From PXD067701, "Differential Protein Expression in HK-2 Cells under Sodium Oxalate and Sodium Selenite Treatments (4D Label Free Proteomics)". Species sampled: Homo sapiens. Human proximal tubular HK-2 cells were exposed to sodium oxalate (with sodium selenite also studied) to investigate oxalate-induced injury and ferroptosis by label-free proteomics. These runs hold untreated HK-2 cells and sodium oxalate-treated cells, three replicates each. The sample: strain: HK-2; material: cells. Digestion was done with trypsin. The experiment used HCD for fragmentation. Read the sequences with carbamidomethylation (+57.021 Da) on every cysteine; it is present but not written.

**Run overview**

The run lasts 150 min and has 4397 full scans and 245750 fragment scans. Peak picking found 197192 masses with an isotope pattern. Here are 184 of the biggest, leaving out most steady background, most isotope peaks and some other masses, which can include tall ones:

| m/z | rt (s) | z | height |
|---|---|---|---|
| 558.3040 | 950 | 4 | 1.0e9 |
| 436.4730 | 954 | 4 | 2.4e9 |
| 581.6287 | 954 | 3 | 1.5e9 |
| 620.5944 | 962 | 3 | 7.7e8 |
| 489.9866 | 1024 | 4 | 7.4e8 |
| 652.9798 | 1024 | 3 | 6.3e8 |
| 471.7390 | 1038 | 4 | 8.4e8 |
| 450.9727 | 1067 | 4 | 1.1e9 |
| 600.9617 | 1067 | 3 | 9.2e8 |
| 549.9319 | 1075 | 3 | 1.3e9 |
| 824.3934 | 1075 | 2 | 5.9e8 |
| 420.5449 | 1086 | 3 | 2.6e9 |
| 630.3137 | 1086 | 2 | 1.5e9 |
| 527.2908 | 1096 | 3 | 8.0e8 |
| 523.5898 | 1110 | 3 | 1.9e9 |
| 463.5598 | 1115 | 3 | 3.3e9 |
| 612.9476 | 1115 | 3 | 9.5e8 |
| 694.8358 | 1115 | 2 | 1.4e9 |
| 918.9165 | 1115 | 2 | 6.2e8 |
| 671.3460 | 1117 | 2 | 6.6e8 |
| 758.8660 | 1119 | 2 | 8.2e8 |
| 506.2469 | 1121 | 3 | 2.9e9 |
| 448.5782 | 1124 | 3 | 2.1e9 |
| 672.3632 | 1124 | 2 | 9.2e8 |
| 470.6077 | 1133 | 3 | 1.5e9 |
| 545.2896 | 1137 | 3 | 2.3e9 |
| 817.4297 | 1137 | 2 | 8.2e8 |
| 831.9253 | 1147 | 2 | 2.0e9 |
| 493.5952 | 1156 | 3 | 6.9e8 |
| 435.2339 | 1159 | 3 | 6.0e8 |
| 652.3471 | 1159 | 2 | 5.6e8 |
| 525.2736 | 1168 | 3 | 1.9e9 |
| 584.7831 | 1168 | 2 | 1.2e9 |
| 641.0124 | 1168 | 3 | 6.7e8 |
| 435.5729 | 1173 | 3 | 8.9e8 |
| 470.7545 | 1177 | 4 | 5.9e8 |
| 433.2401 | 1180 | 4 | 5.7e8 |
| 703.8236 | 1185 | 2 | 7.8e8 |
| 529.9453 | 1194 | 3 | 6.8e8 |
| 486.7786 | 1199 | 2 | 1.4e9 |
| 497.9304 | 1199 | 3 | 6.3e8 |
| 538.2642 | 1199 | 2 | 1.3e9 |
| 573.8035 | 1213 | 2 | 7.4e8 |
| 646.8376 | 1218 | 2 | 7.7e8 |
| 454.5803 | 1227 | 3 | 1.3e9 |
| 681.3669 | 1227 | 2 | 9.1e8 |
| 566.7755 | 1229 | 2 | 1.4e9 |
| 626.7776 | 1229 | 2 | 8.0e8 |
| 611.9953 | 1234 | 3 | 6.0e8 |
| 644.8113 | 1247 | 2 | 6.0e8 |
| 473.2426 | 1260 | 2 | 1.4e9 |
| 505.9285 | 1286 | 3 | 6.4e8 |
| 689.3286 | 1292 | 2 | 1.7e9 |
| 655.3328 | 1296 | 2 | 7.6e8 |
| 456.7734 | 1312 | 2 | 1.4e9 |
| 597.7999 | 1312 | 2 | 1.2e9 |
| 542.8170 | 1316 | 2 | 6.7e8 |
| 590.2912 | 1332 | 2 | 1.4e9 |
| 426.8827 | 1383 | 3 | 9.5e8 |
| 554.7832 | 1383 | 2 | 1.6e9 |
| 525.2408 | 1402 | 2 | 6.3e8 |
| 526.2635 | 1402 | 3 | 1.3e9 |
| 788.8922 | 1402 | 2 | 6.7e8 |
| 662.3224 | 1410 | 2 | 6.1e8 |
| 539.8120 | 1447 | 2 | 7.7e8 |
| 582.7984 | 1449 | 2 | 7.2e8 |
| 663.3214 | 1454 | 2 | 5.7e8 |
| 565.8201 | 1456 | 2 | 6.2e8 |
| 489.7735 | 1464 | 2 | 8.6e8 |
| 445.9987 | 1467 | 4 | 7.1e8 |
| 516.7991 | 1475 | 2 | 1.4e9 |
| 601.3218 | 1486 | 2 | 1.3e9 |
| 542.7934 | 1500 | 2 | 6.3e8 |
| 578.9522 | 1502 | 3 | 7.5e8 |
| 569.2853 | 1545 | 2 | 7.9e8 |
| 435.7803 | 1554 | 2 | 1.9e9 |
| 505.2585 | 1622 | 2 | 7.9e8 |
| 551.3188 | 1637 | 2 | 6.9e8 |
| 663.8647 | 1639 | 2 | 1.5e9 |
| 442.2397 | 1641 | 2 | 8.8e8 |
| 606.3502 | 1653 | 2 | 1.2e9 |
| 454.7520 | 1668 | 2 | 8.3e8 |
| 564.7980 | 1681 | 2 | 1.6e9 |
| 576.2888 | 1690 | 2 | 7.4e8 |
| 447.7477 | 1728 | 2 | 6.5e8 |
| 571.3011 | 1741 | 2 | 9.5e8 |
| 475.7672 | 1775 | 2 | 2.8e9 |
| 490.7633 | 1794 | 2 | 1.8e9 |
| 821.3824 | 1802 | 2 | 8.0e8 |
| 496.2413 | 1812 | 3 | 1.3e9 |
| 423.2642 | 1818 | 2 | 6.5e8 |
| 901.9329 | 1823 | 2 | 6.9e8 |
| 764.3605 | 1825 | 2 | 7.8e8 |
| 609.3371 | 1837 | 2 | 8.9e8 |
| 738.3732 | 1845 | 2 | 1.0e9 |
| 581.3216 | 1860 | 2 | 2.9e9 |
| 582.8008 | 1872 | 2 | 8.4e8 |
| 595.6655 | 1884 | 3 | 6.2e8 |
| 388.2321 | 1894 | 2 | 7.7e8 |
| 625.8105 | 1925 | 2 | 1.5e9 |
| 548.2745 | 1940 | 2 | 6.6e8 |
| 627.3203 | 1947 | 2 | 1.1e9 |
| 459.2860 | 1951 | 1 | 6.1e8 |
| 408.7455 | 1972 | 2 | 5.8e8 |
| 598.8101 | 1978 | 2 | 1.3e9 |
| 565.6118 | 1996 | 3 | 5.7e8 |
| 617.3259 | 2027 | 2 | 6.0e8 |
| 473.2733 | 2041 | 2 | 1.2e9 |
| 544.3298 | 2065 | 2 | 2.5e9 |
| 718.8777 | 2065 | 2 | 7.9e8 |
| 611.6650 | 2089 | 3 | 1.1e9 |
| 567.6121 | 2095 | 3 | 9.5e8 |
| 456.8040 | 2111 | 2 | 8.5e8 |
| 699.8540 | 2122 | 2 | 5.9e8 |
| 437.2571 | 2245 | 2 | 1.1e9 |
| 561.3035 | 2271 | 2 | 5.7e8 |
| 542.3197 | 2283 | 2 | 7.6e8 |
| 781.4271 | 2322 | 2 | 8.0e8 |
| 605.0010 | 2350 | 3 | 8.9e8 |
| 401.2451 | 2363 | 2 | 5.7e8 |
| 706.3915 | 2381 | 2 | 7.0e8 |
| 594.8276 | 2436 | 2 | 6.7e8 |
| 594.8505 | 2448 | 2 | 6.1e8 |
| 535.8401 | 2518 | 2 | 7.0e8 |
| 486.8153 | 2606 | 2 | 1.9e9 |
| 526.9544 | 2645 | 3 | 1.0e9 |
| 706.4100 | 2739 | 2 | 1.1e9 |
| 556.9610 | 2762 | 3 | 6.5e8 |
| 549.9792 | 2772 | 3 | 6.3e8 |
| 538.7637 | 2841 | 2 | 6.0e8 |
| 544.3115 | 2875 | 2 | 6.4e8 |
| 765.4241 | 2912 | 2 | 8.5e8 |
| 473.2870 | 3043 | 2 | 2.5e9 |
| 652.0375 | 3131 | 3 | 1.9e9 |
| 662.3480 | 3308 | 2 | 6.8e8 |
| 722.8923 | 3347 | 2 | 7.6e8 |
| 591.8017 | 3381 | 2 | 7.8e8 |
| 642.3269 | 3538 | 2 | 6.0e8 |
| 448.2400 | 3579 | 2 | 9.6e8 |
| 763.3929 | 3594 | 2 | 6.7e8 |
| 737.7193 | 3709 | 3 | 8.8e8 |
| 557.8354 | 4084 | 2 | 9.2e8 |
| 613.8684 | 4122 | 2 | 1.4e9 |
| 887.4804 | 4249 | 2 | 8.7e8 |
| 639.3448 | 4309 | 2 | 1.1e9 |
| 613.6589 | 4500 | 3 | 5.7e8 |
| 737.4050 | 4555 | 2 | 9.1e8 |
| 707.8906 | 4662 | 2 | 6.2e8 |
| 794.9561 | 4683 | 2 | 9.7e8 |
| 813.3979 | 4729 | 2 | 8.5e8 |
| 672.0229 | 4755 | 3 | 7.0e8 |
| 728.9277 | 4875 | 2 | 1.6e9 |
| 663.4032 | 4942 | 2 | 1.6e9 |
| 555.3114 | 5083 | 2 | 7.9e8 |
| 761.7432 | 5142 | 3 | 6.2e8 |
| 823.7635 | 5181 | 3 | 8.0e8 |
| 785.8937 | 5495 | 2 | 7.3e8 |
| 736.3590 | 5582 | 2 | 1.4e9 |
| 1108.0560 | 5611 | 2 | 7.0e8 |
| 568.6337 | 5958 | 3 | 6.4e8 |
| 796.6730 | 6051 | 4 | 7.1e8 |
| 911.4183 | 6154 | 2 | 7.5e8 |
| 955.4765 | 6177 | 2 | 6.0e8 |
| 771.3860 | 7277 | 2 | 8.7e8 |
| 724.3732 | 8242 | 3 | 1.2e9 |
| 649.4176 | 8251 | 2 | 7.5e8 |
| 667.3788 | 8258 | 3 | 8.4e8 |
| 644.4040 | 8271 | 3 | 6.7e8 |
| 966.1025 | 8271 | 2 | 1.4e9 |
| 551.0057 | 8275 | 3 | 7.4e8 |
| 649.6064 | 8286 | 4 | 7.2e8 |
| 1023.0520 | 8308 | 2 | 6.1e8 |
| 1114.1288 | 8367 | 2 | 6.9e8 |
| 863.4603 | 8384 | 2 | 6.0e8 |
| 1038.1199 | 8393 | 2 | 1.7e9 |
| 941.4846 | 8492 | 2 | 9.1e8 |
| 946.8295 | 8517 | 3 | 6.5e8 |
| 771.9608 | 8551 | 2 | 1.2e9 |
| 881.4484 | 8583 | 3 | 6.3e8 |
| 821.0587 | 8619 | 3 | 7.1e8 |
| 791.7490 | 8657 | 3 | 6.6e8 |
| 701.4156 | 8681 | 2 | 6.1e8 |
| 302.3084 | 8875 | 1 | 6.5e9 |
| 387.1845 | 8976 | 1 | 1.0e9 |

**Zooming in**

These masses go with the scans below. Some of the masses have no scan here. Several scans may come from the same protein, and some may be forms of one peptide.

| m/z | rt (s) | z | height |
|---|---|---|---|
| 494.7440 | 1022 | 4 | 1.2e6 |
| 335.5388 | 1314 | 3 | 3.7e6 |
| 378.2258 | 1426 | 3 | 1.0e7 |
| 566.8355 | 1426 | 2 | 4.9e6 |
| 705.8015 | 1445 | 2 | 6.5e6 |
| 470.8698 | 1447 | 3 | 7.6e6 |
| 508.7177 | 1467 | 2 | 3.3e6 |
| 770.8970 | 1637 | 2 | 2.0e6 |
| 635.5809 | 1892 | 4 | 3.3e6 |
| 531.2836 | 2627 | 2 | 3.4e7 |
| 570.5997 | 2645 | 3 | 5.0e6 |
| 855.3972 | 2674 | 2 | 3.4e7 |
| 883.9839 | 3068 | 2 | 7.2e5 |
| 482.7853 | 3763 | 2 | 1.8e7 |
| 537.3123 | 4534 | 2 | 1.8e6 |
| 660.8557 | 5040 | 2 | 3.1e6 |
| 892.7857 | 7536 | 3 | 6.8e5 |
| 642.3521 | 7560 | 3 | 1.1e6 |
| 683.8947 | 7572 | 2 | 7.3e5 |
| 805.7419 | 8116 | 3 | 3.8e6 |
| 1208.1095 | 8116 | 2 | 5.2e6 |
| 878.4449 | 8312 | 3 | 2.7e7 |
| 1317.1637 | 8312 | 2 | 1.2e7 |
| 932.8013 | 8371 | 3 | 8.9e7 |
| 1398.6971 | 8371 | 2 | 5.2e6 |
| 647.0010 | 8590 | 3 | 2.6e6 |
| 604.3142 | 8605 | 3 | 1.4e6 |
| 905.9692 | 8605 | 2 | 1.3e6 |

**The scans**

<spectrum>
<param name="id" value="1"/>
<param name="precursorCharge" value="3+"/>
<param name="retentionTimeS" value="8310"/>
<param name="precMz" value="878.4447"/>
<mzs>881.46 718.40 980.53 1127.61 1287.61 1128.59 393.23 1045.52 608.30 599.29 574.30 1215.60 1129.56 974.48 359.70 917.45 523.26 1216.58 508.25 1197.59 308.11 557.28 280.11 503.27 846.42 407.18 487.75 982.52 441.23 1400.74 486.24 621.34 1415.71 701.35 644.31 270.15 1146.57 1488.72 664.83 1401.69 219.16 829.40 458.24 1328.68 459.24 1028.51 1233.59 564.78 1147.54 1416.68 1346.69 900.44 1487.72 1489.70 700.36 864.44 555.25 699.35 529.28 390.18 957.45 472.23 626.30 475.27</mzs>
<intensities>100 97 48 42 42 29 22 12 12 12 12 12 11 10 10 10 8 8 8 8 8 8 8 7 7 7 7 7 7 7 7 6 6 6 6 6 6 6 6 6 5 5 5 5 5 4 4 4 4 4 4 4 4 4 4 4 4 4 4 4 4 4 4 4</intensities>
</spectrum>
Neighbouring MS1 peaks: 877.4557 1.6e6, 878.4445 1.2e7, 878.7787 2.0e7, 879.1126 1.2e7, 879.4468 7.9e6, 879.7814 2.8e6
Call: FAGNLASGGAAGATSLCFVYPLDFAR - 99%
Source protein: ADP/ATP translocase 2 (SLC25A5, P05141) (or a close relative)
Peaks accounted for: 280.11 is CF-CO internal | 308.11 is CF internal | 359.70 is y6²⁺ | 390.18 is b4 | 393.23 is y3 | 407.18 is CFV internal | 441.23 is y7²⁺ | 475.27 is a5 | 486.24 is b5-NH3 | 503.27 is b5 | 508.25 is y4 | 557.28 is b6-NH3 | 574.30 is b6 | 621.34 is y5 | 644.31 is y10²⁺ | 700.36 is b8-H2O | 701.35 is y6-NH3 | 718.40 is y6 | 829.40 is b10-NH3 | 846.42 is b10 | 864.44 is y7-NH3 | 881.46 is y7 | 900.44 is b11-NH3 | 917.45 is b11 | 957.45 is b12-NH3 | 974.48 is b12 | 980.53 is y8 | 1045.52 is b13 | 1127.61 is y9 | 1146.57 is b14 | 1215.60 is b15-H2O | 1216.58 is b15-NH3 | 1233.59 is b15 | 1287.61 is y10 | 1328.68 is b16-H2O | 1346.69 is b16 | 1400.74 is y11 | 1487.72 is y12 | 1488.72 is b17-H2O | 1489.70 is b17-NH3

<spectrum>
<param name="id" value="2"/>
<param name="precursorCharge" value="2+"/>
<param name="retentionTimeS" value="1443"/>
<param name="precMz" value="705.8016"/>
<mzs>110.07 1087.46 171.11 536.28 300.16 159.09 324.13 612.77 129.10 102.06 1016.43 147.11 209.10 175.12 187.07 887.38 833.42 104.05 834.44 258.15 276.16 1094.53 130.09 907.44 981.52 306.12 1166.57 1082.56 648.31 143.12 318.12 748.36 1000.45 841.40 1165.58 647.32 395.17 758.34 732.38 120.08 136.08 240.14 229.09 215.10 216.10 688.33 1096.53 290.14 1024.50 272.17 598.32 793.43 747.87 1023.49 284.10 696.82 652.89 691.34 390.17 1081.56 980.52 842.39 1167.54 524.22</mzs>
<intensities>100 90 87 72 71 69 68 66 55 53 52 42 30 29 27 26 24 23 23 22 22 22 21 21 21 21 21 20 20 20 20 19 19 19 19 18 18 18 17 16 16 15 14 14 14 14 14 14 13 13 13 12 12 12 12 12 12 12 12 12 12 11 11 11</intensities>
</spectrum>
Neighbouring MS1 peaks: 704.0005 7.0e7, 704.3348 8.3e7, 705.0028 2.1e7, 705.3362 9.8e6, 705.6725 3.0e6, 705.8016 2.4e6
Call: DAHAEECFFER - 99%
Source protein: Transmembrane emp24 domain-containing protein 2 (TMED2, Q15363)
Peaks accounted for: 102.06 is imm(E) | 110.07 is imm(H) | 120.08 is imm(F) | 175.12 is y1 | 187.07 is b2 | 306.12 is b3-H2O | 324.13 is b3 | 395.17 is b4 | 524.22 is b5 | 612.77 is y9²⁺ | 758.34 is y5 | 887.38 is y6 | 1016.43 is y7 | 1087.46 is y8

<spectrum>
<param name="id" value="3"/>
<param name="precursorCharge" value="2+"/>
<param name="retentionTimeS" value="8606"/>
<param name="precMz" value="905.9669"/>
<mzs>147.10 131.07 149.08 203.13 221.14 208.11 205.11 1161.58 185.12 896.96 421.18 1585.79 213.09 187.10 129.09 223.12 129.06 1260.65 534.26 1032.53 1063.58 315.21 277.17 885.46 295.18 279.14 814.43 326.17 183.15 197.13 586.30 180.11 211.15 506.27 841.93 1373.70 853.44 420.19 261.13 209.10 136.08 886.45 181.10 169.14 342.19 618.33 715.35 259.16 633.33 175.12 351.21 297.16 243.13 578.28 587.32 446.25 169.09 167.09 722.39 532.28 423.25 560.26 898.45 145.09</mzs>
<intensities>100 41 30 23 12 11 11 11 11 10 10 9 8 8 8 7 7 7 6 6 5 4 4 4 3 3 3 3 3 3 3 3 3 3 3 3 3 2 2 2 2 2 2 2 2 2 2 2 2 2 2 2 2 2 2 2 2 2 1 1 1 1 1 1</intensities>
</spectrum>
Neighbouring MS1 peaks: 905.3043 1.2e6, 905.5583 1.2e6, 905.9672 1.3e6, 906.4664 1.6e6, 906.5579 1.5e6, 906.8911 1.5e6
Call: QPPDLVEFAVEYFTR - 99%
Source protein: cAMP-dependent protein kinase type II-alpha regulatory subunit (PRKAR2A, P13861)
Peaks accounted for: 136.08 is imm(Y) | 175.12 is y1 | 208.11 is b2-H2O | 209.10 is b2-NH3 | 295.18 is a3 | 326.17 is PDL internal | 420.19 is b4-H2O | 421.18 is b4-NH3 | 423.25 is y3 | 534.26 is b5-NH3 | 586.30 is y4 | 633.33 is b6-NH3 | 715.35 is y5 | 814.43 is y6 | 841.93 is y14²⁺ | 885.46 is y7 | 896.96 is p-H2O²⁺ | 1032.53 is y8 | 1161.58 is y9 | 1260.65 is y10 | 1585.79 is y13

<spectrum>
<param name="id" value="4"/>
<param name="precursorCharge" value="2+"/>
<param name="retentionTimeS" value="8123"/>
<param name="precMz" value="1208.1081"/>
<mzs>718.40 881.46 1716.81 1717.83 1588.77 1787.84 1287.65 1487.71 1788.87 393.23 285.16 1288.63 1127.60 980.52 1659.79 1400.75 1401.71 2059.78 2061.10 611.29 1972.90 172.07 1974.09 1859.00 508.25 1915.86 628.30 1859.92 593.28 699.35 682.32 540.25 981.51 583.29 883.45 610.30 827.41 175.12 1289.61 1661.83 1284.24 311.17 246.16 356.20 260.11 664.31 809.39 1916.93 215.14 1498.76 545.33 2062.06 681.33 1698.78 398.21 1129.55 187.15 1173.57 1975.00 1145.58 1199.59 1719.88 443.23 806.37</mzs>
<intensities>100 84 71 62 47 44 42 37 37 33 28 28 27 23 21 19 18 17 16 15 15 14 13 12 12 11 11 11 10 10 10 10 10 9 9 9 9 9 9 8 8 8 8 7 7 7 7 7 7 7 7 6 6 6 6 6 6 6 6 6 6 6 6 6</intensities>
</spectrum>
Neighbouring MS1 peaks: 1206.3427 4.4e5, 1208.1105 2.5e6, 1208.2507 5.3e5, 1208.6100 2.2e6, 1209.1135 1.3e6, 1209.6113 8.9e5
Against scan 1, this peptide measures about 218.11 Da lighter. The peaks in common include scan 1's y3, y4, y6, y7, y8, y9 and y12. Shifted by that mass: scan 1's b4 to 172.07 (b2 here), b5 to 285.16 (b3 here), b10 to 628.30 (b8 here), b11 to 699.35 (b9 here), b13 to 827.41 (b11 here).
Call: GNLASGGAAGATSLCFVYPLDFAR - 99%
Source protein: ADP/ATP translocase 2 (SLC25A5, P05141) (or a close relative)
Peaks accounted for: 172.07 is b2 | 175.12 is y1 | 246.16 is y2 | 285.16 is b3 | 356.20 is b4 | 393.23 is y3 | 443.23 is b5 | 508.25 is y4 | 540.25 is b7-NH3 | 610.30 is b8-H2O | 611.29 is b8-NH3 | 628.30 is b8 | 681.33 is b9-H2O | 682.32 is b9-NH3 | 699.35 is b9 | 718.40 is y6 | 809.39 is b11-H2O | 827.41 is b11 | 881.46 is y7 | 980.52 is y8 | 1127.60 is y9 | 1199.59 is p-NH3²⁺ | 1287.65 is y10 | 1288.63 is b15 | 1487.71 is y12 | 1588.77 is y13

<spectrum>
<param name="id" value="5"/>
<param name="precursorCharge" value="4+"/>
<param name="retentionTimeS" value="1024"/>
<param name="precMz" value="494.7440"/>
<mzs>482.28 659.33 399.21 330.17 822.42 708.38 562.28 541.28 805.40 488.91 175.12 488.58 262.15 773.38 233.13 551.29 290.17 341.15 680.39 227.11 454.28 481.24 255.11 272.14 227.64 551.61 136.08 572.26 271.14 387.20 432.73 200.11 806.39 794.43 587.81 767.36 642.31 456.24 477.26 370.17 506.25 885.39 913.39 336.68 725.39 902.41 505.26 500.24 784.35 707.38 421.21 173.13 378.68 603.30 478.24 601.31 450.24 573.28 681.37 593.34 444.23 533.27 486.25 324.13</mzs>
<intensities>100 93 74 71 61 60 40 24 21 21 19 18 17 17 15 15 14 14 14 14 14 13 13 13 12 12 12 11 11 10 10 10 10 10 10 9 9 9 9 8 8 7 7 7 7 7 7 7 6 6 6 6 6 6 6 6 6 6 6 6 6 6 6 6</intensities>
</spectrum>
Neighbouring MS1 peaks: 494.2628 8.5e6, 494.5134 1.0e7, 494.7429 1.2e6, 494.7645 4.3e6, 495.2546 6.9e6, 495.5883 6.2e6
Call: ITNNSSDPFLNGGPYHSR - 90%
Source protein: WW domain-containing transcription regulator protein 1 (WWTR1, Q9GZV5)
Peaks accounted for: 136.08 is imm(Y) | 175.12 is y1 | 200.11 is y3²⁺ | 262.15 is y2 | 330.17 is y5²⁺ | 378.68 is y7-NH3²⁺ | 387.20 is y7²⁺ | 399.21 is y3 | 562.28 is y4 | 642.31 is y5-NH3 | 659.33 is y5 | 767.36 is y14²⁺ | 773.38 is y7

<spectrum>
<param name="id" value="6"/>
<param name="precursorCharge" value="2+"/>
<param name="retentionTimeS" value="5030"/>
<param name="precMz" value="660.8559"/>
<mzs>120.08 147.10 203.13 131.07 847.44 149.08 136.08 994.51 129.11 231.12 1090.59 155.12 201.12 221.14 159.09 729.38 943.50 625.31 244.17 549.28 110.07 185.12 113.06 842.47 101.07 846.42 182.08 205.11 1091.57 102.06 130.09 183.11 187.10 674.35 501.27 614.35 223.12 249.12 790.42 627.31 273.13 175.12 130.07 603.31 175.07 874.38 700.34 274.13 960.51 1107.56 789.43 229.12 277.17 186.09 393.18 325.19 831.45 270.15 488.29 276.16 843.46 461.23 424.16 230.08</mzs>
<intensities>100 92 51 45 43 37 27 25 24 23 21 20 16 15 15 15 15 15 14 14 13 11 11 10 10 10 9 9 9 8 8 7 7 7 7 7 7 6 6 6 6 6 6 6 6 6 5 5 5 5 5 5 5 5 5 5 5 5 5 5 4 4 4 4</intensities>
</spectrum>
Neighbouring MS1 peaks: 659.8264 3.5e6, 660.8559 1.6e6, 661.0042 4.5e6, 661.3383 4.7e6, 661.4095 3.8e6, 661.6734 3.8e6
Call: VMFTIDIGEAPK - 99%
Source protein: Transmembrane emp24 domain-containing protein 2 (TMED2, Q15363)
Peaks accounted for: 102.06 is imm(E) | 120.08 is imm(F) | 130.09 is y1-NH3 | 203.13 is a2 | 231.12 is b2 | 244.17 is y2 | 461.23 is b4-H2O | 501.27 is y5 | 614.35 is y6 | 729.38 is y7 | 842.47 is y8 | 943.50 is y9 | 1090.59 is y10

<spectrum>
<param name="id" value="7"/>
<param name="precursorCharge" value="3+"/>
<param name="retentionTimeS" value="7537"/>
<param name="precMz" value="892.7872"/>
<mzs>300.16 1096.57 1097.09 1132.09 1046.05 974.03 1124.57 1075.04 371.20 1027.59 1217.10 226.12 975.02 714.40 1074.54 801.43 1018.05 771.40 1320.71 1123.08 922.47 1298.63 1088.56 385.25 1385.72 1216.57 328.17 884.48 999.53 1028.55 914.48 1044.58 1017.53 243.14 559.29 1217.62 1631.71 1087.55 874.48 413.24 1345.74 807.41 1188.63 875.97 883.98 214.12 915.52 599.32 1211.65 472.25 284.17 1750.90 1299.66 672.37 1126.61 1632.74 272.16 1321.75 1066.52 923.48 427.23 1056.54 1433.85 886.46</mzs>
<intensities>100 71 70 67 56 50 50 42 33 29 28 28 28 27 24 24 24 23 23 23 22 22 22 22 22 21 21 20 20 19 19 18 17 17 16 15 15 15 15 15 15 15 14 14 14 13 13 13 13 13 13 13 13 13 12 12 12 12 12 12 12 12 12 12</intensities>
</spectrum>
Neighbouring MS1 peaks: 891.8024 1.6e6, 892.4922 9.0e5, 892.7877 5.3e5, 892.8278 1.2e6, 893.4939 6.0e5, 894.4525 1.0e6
Call: none found

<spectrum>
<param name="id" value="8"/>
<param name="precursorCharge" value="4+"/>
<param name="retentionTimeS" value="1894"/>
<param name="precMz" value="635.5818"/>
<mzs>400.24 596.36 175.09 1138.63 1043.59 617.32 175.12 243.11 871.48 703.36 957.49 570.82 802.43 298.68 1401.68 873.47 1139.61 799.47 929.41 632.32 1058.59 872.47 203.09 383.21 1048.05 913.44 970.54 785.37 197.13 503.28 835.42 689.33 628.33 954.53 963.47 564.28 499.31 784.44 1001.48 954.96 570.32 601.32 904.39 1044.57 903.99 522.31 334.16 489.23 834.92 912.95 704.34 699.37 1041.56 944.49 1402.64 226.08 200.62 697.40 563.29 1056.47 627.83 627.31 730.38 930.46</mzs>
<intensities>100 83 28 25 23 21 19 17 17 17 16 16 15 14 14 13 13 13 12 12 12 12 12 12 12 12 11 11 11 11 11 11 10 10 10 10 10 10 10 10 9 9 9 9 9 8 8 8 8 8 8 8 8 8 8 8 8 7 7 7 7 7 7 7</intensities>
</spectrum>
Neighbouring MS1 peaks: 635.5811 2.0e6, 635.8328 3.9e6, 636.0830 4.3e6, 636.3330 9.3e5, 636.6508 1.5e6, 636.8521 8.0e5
Call: AMNQPLNHMNLHPAVSSTPVPQR - 99%
Source protein: WW domain-containing transcription regulator protein 1 (WWTR1, Q9GZV5)
Peaks accounted for: 175.09 is a2 | 175.12 is y1 | 197.13 is PV internal | 200.62 is y3²⁺ | 203.09 is b2 | 243.11 is NQ internal | 298.68 is y5²⁺ | 383.21 is y3-NH3 | 400.24 is y3 | 499.31 is y4 | 596.36 is y5 | 697.40 is y6 | 784.44 is y7 | 785.37 is b14²⁺ | 834.92 is b15²⁺ | 835.42 is b15²⁺ 13C | 871.48 is y8 | 912.95 is b17-H2O²⁺ | 913.44 is b17-NH3²⁺ | 963.47 is b18-H2O²⁺ | 970.54 is y9 | 1041.56 is y10 | 1048.05 is y19²⁺ | 1138.63 is y11 | 1401.68 is b12

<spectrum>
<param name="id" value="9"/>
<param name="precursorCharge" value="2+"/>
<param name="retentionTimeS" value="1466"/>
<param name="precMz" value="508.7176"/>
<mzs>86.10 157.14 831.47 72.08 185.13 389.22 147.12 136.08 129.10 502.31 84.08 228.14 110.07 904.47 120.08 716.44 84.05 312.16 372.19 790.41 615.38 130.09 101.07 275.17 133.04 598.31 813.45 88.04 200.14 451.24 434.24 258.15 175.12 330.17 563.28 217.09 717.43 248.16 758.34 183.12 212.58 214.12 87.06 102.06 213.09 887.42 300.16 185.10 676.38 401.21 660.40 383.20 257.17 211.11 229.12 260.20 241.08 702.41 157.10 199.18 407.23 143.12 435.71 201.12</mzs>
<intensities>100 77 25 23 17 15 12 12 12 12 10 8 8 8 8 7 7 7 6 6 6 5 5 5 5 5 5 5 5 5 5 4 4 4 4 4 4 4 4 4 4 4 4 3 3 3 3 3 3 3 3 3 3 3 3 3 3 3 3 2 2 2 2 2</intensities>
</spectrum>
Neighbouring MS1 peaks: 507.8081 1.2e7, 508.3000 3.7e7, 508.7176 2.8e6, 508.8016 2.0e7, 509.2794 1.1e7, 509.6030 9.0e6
Call: EECFFER - 65%
Source protein: Transmembrane emp24 domain-containing protein 2 (TMED2, Q15363), if the peptide is right
Peaks accounted for: 84.05 is imm(E-H2O) | 102.06 is a1 | 120.08 is imm(F) | 133.04 is imm(C(cam)) | 175.12 is y1 | 241.08 is b2-H2O | 451.24 is y3 | 598.31 is y4 | 758.34 is y5

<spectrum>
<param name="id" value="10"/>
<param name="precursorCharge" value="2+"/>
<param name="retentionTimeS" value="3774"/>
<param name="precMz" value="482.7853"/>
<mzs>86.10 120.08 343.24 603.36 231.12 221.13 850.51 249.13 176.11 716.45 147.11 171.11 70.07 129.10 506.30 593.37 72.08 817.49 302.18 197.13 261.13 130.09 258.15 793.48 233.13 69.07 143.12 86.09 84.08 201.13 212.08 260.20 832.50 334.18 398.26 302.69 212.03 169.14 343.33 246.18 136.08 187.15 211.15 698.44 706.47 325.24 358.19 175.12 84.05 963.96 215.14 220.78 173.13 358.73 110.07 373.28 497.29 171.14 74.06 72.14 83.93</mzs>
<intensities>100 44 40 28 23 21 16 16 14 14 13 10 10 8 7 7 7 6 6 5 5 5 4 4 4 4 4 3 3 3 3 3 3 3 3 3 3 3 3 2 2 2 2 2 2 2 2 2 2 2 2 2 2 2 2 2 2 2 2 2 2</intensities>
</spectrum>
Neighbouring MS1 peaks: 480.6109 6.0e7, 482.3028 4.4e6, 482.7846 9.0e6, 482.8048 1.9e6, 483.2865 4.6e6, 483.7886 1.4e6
Call: FTLPYPVK - 99%
Source protein: Very-long-chain (3R)-3-hydroxyacyl-CoA dehydratase 3 (HACD3, Q9P035)
Peaks accounted for: 70.07 is imm(P) | 72.08 is imm(V) | 74.06 is imm(T) | 84.08 is imm(K-NH3) | 86.10 is imm(L/I) | 120.08 is imm(F) | 129.10 is y1-H2O | 130.09 is y1-NH3 | 136.08 is imm(Y) | 147.11 is y1 | 169.14 is PV-CO internal | 187.15 is TL-CO internal | 197.13 is PV internal | 211.15 is LP internal | 215.14 is TL internal | 221.13 is a2 | 231.12 is b2-H2O | 246.18 is y2 | 249.13 is b2 | 261.13 is PY internal | 302.18 is y5²⁺ | 343.24 is y3 | 358.73 is y6²⁺ | 506.30 is y4 | 603.36 is y5 | 716.45 is y6 | 817.49 is y7

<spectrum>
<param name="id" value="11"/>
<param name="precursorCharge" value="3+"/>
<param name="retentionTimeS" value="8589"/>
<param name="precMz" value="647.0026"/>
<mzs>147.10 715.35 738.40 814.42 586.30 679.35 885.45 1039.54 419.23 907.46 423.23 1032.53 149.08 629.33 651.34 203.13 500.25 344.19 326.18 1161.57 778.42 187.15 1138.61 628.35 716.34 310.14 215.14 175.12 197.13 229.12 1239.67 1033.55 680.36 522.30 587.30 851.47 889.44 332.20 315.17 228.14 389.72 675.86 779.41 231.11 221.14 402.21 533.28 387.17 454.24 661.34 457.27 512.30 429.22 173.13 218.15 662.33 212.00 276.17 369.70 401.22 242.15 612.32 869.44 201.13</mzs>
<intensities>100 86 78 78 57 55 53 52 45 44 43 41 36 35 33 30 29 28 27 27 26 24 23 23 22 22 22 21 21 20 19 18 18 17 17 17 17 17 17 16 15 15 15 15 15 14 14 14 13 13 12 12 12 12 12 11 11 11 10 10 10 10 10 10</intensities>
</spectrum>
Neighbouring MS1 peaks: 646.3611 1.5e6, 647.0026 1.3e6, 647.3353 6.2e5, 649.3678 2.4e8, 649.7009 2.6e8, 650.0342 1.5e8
Against scan 3, the neutral mass is about 128.07 Da heavier. The peaks in common include that scan's y1, y3, y4, y5, y6, y7, y8 and y9.
Call: QQPPDLVEFAVEYFTR - 99%
Source protein: cAMP-dependent protein kinase type II-alpha regulatory subunit (PRKAR2A, P13861)
Peaks accounted for: 175.12 is y1 | 276.17 is y2 | 310.14 is PPD internal | 326.18 is PDL internal | 423.23 is y3 | 522.30 is PPDLV internal | 586.30 is y4 | 661.34 is b6-H2O | 662.33 is b6-NH3 | 679.35 is b6 | 715.35 is y5 | 778.42 is b7 | 814.42 is y6 | 885.45 is y7 | 889.44 is b8-H2O | 907.46 is b8 | 1032.53 is y8 | 1161.57 is y9

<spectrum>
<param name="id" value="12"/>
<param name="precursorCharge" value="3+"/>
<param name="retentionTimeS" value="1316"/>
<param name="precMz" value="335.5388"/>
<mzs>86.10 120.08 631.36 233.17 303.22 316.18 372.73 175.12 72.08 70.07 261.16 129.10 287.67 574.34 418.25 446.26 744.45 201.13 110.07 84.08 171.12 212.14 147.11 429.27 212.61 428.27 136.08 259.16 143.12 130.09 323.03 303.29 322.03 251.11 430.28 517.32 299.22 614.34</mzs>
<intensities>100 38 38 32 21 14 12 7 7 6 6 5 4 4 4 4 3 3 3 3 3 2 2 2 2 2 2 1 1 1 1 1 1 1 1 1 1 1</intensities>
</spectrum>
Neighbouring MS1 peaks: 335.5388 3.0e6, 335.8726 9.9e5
Call: IFLGGVDKR - 99%
Source protein: ADP/ATP translocase 2 (SLC25A5, P05141)
Peaks accounted for: 72.08 is imm(V) | 84.08 is imm(K-NH3) | 86.10 is imm(L/I) | 120.08 is imm(F) | 143.12 is LG-CO internal | 171.12 is LG internal | 175.12 is y1 | 233.17 is a2 | 259.16 is y4²⁺ | 261.16 is b2 | 287.67 is y5²⁺ | 303.22 is y2 | 316.18 is y6²⁺ | 372.73 is y7²⁺ | 418.25 is y3 | 446.26 is y8²⁺ | 517.32 is y4 | 574.34 is y5 | 614.34 is y6-NH3 | 631.36 is y6 | 744.45 is y7

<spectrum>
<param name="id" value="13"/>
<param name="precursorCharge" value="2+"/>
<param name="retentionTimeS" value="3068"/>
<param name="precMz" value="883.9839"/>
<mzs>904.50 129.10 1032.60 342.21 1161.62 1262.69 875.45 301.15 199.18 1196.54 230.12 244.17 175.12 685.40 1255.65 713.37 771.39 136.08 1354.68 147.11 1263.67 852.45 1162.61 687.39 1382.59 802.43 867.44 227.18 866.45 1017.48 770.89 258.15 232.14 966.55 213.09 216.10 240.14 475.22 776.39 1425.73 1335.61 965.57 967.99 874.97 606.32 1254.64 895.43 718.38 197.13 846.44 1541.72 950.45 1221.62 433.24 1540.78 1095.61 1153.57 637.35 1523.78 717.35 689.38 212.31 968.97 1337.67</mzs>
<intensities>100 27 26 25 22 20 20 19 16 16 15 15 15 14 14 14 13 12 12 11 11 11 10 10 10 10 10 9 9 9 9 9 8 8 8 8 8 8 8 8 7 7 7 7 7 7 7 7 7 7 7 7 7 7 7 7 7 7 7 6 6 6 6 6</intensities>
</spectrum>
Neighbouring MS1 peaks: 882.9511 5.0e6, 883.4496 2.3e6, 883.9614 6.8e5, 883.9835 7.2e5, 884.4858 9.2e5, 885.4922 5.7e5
Call: LLDYTEKPLYENLR - 99%
Source protein: Serine/threonine-protein kinase VRK1 (VRK1, Q99986)
Peaks accounted for: 136.08 is imm(Y) | 175.12 is y1 | 199.18 is a2 | 227.18 is b2 | 342.21 is b3 | 606.32 is b5 | 713.37 is y11²⁺ | 717.35 is b6-H2O | 770.89 is y12²⁺ | 771.39 is y12²⁺ 13C | 846.44 is b7-NH3 | 874.97 is p-H2O²⁺ | 875.45 is p-NH3²⁺ | 904.50 is y7 | 1032.60 is y8 | 1161.62 is y9 | 1262.69 is y10 | 1425.73 is y11 | 1523.78 is y12-NH3 | 1540.78 is y12

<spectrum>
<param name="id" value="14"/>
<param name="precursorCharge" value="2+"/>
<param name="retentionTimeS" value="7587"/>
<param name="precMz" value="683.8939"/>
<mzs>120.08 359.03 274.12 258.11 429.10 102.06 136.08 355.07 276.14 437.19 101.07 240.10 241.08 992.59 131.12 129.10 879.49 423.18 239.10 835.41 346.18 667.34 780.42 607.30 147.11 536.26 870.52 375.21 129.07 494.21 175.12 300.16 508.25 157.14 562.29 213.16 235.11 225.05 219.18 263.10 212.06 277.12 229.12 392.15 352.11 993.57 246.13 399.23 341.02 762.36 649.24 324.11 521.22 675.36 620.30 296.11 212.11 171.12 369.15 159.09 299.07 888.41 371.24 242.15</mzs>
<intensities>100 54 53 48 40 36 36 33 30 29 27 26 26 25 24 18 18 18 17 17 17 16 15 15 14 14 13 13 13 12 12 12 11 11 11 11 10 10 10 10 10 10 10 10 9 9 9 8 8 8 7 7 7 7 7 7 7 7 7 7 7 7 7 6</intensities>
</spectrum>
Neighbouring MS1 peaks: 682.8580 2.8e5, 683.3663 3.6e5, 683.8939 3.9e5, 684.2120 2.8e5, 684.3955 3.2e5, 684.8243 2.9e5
Call: GAFVLVLYDEIK - 50% / GAFVLVLYDELK - 50%
The I/L forms fit the peaks equally well.
Source protein: ADP/ATP translocase 2 (SLC25A5, P05141) (or a close relative)
Fragments explained for the first candidate: 101.07 is a2 | 102.06 is imm(E) | 120.08 is imm(F) | 129.07 is b2 | 129.10 is y1-H2O | 136.08 is imm(Y) | 147.11 is y1 | 276.14 is b3 | 371.24 is y3-H2O | 375.21 is b4 | 667.34 is y5 | 780.42 is y6 | 879.49 is y7 | 992.59 is y8

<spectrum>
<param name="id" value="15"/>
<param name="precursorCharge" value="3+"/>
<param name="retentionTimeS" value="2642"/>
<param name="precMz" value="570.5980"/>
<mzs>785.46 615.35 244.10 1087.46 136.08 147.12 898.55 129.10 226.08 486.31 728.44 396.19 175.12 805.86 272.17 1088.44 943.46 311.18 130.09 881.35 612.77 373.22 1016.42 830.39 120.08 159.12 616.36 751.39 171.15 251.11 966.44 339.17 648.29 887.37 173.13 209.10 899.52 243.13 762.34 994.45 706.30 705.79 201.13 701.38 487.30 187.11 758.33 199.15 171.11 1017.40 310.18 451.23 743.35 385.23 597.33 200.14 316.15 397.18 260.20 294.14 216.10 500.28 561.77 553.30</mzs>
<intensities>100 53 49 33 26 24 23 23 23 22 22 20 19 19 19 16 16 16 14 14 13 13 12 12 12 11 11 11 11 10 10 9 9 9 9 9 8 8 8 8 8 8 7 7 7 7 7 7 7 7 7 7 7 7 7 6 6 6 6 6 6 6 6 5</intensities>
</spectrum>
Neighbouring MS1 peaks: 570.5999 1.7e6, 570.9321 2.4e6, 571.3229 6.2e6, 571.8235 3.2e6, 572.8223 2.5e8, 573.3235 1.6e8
Compared with scan 2, this peptide measures about 299.18 Da heavier. The peaks in common include scan 2's y1, y5, y6, y7, y8 and y9²⁺.
Call: VSIDAHAEECFFER - 99%
Source protein: Transmembrane emp24 domain-containing protein 2 (TMED2, Q15363)
Peaks accounted for: 120.08 is imm(F) | 159.12 is a2 | 175.12 is y1 | 187.11 is b2 | 451.23 is y3 | 612.77 is y9²⁺ | 648.29 is y10²⁺ | 705.79 is y11²⁺ | 758.33 is y5 | 762.34 is y12²⁺ | 805.86 is y13²⁺ | 887.37 is y6 | 1016.42 is y7 | 1087.46 is y8

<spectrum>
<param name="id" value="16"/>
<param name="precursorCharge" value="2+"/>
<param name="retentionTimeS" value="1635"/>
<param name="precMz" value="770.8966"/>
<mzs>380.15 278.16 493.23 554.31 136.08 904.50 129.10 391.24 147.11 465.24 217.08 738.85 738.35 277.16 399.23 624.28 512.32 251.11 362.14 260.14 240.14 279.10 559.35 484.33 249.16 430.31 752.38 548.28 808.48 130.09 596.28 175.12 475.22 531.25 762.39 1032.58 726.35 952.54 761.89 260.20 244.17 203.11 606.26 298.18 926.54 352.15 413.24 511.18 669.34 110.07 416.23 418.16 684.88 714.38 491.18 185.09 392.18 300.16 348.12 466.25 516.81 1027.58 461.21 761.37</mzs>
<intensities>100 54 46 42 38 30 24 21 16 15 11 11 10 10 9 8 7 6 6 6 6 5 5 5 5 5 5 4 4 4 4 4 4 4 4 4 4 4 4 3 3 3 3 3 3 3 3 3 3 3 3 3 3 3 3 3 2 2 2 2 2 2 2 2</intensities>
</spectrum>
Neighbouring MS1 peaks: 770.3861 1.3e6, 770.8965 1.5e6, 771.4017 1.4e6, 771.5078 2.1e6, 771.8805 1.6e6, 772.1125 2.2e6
Call: no reliable match

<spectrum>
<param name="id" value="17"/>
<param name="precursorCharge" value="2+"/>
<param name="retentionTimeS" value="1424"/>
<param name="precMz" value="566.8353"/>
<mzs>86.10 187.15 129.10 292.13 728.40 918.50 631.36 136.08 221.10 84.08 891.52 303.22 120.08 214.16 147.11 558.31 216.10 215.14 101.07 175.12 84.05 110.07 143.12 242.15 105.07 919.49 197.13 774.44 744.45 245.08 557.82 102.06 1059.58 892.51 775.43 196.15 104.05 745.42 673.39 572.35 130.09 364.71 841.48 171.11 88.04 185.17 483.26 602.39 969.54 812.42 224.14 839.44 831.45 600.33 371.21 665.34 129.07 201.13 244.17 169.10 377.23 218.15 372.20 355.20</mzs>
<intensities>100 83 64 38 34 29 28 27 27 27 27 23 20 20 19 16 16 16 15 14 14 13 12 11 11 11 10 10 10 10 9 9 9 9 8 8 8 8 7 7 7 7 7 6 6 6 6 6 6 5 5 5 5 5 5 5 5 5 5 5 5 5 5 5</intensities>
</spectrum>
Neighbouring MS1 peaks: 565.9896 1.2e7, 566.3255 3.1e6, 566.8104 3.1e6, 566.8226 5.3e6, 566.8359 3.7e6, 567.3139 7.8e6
Against scan 12, this peptide measures about 128.06 Da heavier. Shared peaks include that scan's y1, y2, y6 and y7.
Call: QIFLGGVDKR - 98%
Source protein: ADP/ATP translocase 2 (SLC25A5, P05141)
Peaks accounted for: 84.05 is imm(Q-NH3) | 84.08 is imm(K-NH3) | 86.10 is imm(L/I) | 88.04 is imm(D) | 101.07 is a1 | 120.08 is imm(F) | 175.12 is y1 | 214.16 is a2 | 224.14 is b2-H2O | 242.15 is b2 | 303.22 is y2 | 371.21 is b3-H2O | 372.20 is b3-NH3 | 557.82 is p-H2O²⁺ | 631.36 is y6 | 744.45 is y7 | 891.52 is y8

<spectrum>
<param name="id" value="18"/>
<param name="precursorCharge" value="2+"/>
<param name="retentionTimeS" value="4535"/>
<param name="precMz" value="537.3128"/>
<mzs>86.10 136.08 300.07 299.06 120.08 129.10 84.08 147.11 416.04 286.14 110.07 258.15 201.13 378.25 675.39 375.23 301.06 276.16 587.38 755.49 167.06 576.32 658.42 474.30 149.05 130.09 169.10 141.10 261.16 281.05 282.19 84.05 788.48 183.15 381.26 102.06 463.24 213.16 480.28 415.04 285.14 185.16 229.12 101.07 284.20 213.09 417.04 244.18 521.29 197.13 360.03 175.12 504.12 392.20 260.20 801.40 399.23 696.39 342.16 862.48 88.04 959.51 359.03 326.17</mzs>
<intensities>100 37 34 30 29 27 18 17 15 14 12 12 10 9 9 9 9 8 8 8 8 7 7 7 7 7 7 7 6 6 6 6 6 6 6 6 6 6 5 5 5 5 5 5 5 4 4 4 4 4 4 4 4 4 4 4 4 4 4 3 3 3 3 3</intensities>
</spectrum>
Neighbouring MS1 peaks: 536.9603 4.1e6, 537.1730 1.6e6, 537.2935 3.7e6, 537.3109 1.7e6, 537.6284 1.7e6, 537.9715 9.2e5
Call: DGLLVIAMNK - 99%
Source protein: Exosome complex component RRP45 (EXOSC9, Q06265)
Peaks accounted for: 84.08 is imm(K-NH3) | 86.10 is imm(L/I) | 88.04 is a1 | 129.10 is y1-H2O | 130.09 is y1-NH3 | 147.11 is y1 | 258.15 is a3 | 261.16 is y2 | 284.20 is GLL internal | 286.14 is b3 | 392.20 is y3 | 399.23 is b4 | 463.24 is y4 | 480.28 is b5-H2O | 576.32 is y5 | 675.39 is y6 | 788.48 is y7

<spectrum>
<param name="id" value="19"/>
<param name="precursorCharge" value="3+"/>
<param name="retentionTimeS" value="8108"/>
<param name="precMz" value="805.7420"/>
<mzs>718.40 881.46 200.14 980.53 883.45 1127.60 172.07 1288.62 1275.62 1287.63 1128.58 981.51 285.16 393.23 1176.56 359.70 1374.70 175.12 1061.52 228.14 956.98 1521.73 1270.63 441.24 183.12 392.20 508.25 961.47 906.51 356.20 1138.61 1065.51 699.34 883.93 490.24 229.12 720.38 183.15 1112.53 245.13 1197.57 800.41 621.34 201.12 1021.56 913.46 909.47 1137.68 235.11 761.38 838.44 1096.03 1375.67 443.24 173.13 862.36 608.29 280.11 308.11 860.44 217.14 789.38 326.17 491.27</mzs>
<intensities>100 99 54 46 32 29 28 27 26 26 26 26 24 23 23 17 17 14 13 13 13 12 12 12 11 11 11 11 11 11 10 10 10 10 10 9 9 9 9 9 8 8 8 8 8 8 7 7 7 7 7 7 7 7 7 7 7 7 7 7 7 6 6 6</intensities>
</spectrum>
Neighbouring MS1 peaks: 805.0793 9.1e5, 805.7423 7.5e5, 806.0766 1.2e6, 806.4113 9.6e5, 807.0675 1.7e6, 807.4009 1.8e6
Same neutral mass as scan 4, in a different charge state and at about the same time. Recurring here: scan 4's y1, y3, y4, y6, y7, y8, y9 and y10.
Call: GNLASGGAAGATSLCFVYPLDFAR - 99%
Source protein: ADP/ATP translocase 2 (SLC25A5, P05141) (or a close relative)
Peaks accounted for: 172.07 is b2 | 173.13 is SL-CO internal | 175.12 is y1 | 183.12 is SL-H2O internal | 200.14 is NL-CO internal | 201.12 is SL internal | 228.14 is NL internal | 280.11 is CF-CO internal | 285.16 is b3 | 308.11 is CF internal | 326.17 is PLD internal | 356.20 is b4 | 359.70 is y6²⁺ | 393.23 is y3 | 441.24 is y7²⁺ | 508.25 is y4 | 621.34 is y5 | 699.34 is b9 | 718.40 is y6 | 881.46 is y7 | 980.53 is y8 | 1127.60 is y9 | 1128.58 is b14 | 1287.63 is y10 | 1288.62 is b15

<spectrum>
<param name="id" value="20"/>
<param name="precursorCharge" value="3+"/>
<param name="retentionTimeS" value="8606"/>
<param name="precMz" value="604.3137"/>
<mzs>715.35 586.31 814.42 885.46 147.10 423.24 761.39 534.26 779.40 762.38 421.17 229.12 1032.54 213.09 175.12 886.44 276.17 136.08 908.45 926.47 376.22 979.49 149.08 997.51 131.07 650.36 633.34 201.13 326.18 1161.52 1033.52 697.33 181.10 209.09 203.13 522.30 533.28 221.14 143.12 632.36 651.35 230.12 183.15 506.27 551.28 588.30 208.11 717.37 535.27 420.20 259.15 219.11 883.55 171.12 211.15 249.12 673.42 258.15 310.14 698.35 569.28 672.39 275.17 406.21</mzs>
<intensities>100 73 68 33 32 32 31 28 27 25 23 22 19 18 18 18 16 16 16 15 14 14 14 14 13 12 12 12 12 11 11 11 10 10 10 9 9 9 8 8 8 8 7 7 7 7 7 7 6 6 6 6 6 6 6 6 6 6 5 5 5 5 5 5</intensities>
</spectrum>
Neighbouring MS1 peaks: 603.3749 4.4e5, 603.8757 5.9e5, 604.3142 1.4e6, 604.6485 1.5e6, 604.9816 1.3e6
The same neutral mass as scan 3, at another charge and at about the same time. Recurring here: that scan's y1, y3, y4, y5, y6 and y7.
Call: QPPDLVEFAVEYFTR - 99%
Source protein: cAMP-dependent protein kinase type II-alpha regulatory subunit (PRKAR2A, P13861)
Peaks accounted for: 136.08 is imm(Y) | 143.12 is AV-CO internal | 171.12 is AV internal | 175.12 is y1 | 201.13 is DL-CO internal | 208.11 is b2-H2O | 209.09 is b2-NH3 | 213.09 is PD internal | 219.11 is FA internal | 229.12 is DL internal | 249.12 is FT internal | 259.15 is y2-NH3 | 276.17 is y2 | 310.14 is PPD internal | 326.18 is PDL internal | 420.20 is b4-H2O | 421.17 is b4-NH3 | 423.24 is y3 | 522.30 is PPDLV internal | 533.28 is b5-H2O | 534.26 is b5-NH3 | 569.28 is y4-NH3 | 586.31 is y4 | 650.36 is b6 | 697.33 is y5-H2O | 715.35 is y5 | 761.39 is b7-H2O | 779.40 is b7 | 814.42 is y6 | 885.46 is y7 | 908.45 is b8-H2O | 926.47 is b8 | 979.49 is b9-H2O | 997.51 is b9

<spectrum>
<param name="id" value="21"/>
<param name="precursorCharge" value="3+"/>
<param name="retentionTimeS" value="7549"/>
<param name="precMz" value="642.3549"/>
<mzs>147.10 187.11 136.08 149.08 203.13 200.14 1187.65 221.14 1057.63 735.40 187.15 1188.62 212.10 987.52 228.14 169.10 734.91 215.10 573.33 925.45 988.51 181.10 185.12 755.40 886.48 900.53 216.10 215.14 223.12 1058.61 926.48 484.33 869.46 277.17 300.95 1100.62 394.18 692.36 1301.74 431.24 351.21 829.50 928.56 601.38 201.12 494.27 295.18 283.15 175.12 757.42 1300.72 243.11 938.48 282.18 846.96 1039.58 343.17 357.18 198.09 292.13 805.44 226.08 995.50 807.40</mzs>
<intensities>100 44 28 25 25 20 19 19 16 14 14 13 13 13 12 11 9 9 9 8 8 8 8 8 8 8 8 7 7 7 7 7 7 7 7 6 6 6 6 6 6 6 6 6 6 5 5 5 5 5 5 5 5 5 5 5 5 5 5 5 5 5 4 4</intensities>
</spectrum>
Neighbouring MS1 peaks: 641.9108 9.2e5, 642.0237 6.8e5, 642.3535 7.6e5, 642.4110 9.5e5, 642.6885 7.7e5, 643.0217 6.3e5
Call: DVQNPAISITENVLHFK - 90%
Source protein: Very-long-chain (3R)-3-hydroxyacyl-CoA dehydratase 3 (HACD3, Q9P035)
Peaks accounted for: 187.11 is a2 | 215.10 is b2 | 282.18 is PAI internal | 343.17 is b3 | 431.24 is y3 | 494.27 is y8²⁺ | 734.91 is y13²⁺ | 735.40 is y13²⁺ 13C | 807.40 is b8-H2O | 846.96 is y15-H2O²⁺ | 869.46 is y7-NH3 | 886.48 is y7 | 938.48 is b9 | 987.52 is y8 | 1100.62 is y9 | 1187.65 is y10 | 1300.72 is y11

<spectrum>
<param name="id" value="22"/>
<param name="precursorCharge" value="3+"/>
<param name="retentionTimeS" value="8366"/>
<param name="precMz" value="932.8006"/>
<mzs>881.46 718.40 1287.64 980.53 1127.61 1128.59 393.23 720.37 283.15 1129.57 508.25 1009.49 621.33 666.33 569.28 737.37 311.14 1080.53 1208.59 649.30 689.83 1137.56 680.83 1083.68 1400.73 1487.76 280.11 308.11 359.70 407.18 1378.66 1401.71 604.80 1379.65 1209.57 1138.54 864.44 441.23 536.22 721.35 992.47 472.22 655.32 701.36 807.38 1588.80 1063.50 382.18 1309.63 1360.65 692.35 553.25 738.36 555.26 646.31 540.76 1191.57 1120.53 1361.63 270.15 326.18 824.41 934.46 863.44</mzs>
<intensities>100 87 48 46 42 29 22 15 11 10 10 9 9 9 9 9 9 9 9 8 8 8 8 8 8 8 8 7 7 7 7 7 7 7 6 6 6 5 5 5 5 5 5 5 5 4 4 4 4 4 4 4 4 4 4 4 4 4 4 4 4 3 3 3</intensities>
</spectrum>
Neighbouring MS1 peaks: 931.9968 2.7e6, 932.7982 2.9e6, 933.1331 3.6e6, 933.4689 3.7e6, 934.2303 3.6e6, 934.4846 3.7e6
Against scan 1, the neutral mass is about 163.07 Da heavier. The peaks in common include scan 1's y6, y6²⁺, y7, y7²⁺, y8, y9, y10 and y11. Shifted by that mass: scan 1's b4 to 553.25 (b5 here), b5 to 666.33 (b6 here), b6 to 737.37 (b7 here), b10 to 1009.49 (b11 here), b11 to 1080.53 (b12 here).
Call: YFAGNLASGGAAGATSLCFVYPLDFAR - 99%
Source protein: ADP/ATP translocase 2 (SLC25A5, P05141) (or a close relative)
Peaks accounted for: 280.11 is CF-CO internal | 283.15 is a2 | 308.11 is CF internal | 311.14 is b2 | 326.18 is PLD internal | 359.70 is y6²⁺ | 382.18 is b3 | 393.23 is y3 | 407.18 is CFV internal | 441.23 is y7²⁺ | 536.22 is b5-NH3 | 553.25 is b5 | 649.30 is b6-NH3 | 666.33 is b6 | 692.35 is y11-NH3²⁺ | 701.36 is y6-NH3 | 718.40 is y6 | 737.37 is b7 | 807.38 is b8-NH3 | 824.41 is b8 | 864.44 is y7-NH3 | 881.46 is y7 | 980.53 is y8 | 992.47 is b11-NH3 | 1009.49 is b11 | 1063.50 is b12-NH3 | 1080.53 is b12 | 1120.53 is b13-NH3 | 1127.61 is y9 | 1137.56 is b13 | 1208.59 is b14 | 1287.64 is y10 | 1309.63 is b15 | 1378.66 is b16-H2O | 1379.65 is b16-NH3 | 1400.73 is y11 | 1487.76 is y12 | 1588.80 is y13

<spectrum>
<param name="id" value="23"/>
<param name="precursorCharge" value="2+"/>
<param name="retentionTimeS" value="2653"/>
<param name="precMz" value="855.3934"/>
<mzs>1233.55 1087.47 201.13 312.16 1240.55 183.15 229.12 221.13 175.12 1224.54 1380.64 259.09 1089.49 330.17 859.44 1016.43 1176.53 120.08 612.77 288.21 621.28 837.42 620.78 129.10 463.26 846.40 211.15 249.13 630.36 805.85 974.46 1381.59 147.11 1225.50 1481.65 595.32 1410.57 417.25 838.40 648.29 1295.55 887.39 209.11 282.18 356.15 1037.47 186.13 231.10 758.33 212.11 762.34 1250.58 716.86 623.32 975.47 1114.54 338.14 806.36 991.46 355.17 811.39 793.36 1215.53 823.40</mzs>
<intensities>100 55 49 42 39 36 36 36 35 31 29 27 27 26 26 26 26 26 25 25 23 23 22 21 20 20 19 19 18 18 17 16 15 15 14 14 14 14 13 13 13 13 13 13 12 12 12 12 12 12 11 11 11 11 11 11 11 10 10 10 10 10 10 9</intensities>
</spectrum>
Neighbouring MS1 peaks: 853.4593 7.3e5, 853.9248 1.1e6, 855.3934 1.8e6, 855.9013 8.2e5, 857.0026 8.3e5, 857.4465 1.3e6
The same neutral mass as scan 15, at another charge and at about the same time. The peaks in common include scan 15's y5, y6, y7, y8, y9²⁺, y10²⁺, y12²⁺ and y13²⁺.
Call: VSIDAHAEECFFER - 99%
Source protein: Transmembrane emp24 domain-containing protein 2 (TMED2, Q15363)
Peaks accounted for: 120.08 is imm(F) | 175.12 is y1 | 282.18 is b3-H2O | 612.77 is y9²⁺ | 621.28 is b11-H2O²⁺ | 623.32 is b6 | 648.29 is y10²⁺ | 758.33 is y5 | 762.34 is y12²⁺ | 805.85 is y13²⁺ | 823.40 is b8 | 846.40 is p-H2O²⁺ | 887.39 is y6 | 1016.43 is y7 | 1087.47 is y8 | 1224.54 is y9 | 1295.55 is y10 | 1410.57 is y11

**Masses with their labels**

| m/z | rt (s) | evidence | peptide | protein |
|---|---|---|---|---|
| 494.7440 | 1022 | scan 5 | ITNNSSDPFLNGGPYHSR | WWTR1 |
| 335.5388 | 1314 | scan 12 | IFLGGVDKR | SLC25A5 |
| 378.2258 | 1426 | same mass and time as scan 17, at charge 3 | QIFLGGVDKR | SLC25A5 |
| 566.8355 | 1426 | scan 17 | QIFLGGVDKR | SLC25A5 |
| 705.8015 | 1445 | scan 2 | DAHAEECFFER | TMED2 |
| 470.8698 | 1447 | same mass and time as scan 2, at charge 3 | DAHAEECFFER | TMED2 |
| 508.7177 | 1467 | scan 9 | EECFFER (uncertain) | TMED2, if the peptide is right |
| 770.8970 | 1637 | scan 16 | unassigned | - |
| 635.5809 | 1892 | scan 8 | AMNQPLNHMNLHPAVSSTPVPQR | WWTR1 |
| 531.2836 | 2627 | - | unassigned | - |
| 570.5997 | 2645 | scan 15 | VSIDAHAEECFFER | TMED2 |
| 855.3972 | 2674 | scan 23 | VSIDAHAEECFFER | TMED2 |
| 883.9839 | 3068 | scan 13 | LLDYTEKPLYENLR | VRK1 |
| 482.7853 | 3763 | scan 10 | FTLPYPVK | HACD3 |
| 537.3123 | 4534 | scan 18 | DGLLVIAMNK | EXOSC9 |
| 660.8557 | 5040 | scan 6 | VMFTIDIGEAPK | TMED2 |
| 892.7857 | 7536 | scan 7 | unassigned | - |
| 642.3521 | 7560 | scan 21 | DVQNPAISITENVLHFK | HACD3 |
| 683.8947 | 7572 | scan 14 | GAFVLVLYDEIK (I or L uncertain) | SLC25A5 (or a close relative) |
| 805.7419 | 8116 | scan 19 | GNLASGGAAGATSLCFVYPLDFAR | SLC25A5 (or a close relative) |
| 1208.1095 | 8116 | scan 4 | GNLASGGAAGATSLCFVYPLDFAR | SLC25A5 (or a close relative) |
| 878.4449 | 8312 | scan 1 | FAGNLASGGAAGATSLCFVYPLDFAR | SLC25A5 (or a close relative) |
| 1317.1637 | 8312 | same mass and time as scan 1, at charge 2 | FAGNLASGGAAGATSLCFVYPLDFAR | SLC25A5 (or a close relative) |
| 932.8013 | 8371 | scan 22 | YFAGNLASGGAAGATSLCFVYPLDFAR | SLC25A5 (or a close relative) |
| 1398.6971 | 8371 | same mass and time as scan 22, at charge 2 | YFAGNLASGGAAGATSLCFVYPLDFAR | SLC25A5 (or a close relative) |
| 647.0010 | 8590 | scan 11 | QQPPDLVEFAVEYFTR | PRKAR2A |
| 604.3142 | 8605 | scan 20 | QPPDLVEFAVEYFTR | PRKAR2A |
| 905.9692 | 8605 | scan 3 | QPPDLVEFAVEYFTR | PRKAR2A |

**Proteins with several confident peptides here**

- Scans 1, 4, 12, 14, 17, 19 and 22: 6 peptides of ADP/ATP translocase 2 (SLC25A5, P05141). These scans cover residues 97-106, 112-138 and 284-295 of its 298 residues. 4 of the peptides could also come from a close relative.
- Scans 2, 6, 15 and 23: 3 peptides of Transmembrane emp24 domain-containing protein 2 (TMED2, Q15363). These scans cover residues 23-36 and 106-117 of its 201 residues. Scan 9 may belong here too.
- Scans 3, 11 and 20: 2 peptides of cAMP-dependent protein kinase type II-alpha regulatory subunit (PRKAR2A, P13861). These scans cover residues 24-39 of its 404 residues.
- Scans 5 and 8: 2 peptides of WW domain-containing transcription regulator protein 1 (WWTR1, Q9GZV5). These scans cover residues 158-180 and 291-308 of its 400 residues.
- Scans 10 and 21: 2 peptides of Very-long-chain (3R)-3-hydroxyacyl-CoA dehydratase 3 (HACD3, Q9P035). These scans cover residues 27-43 and 312-319 of its 362 residues.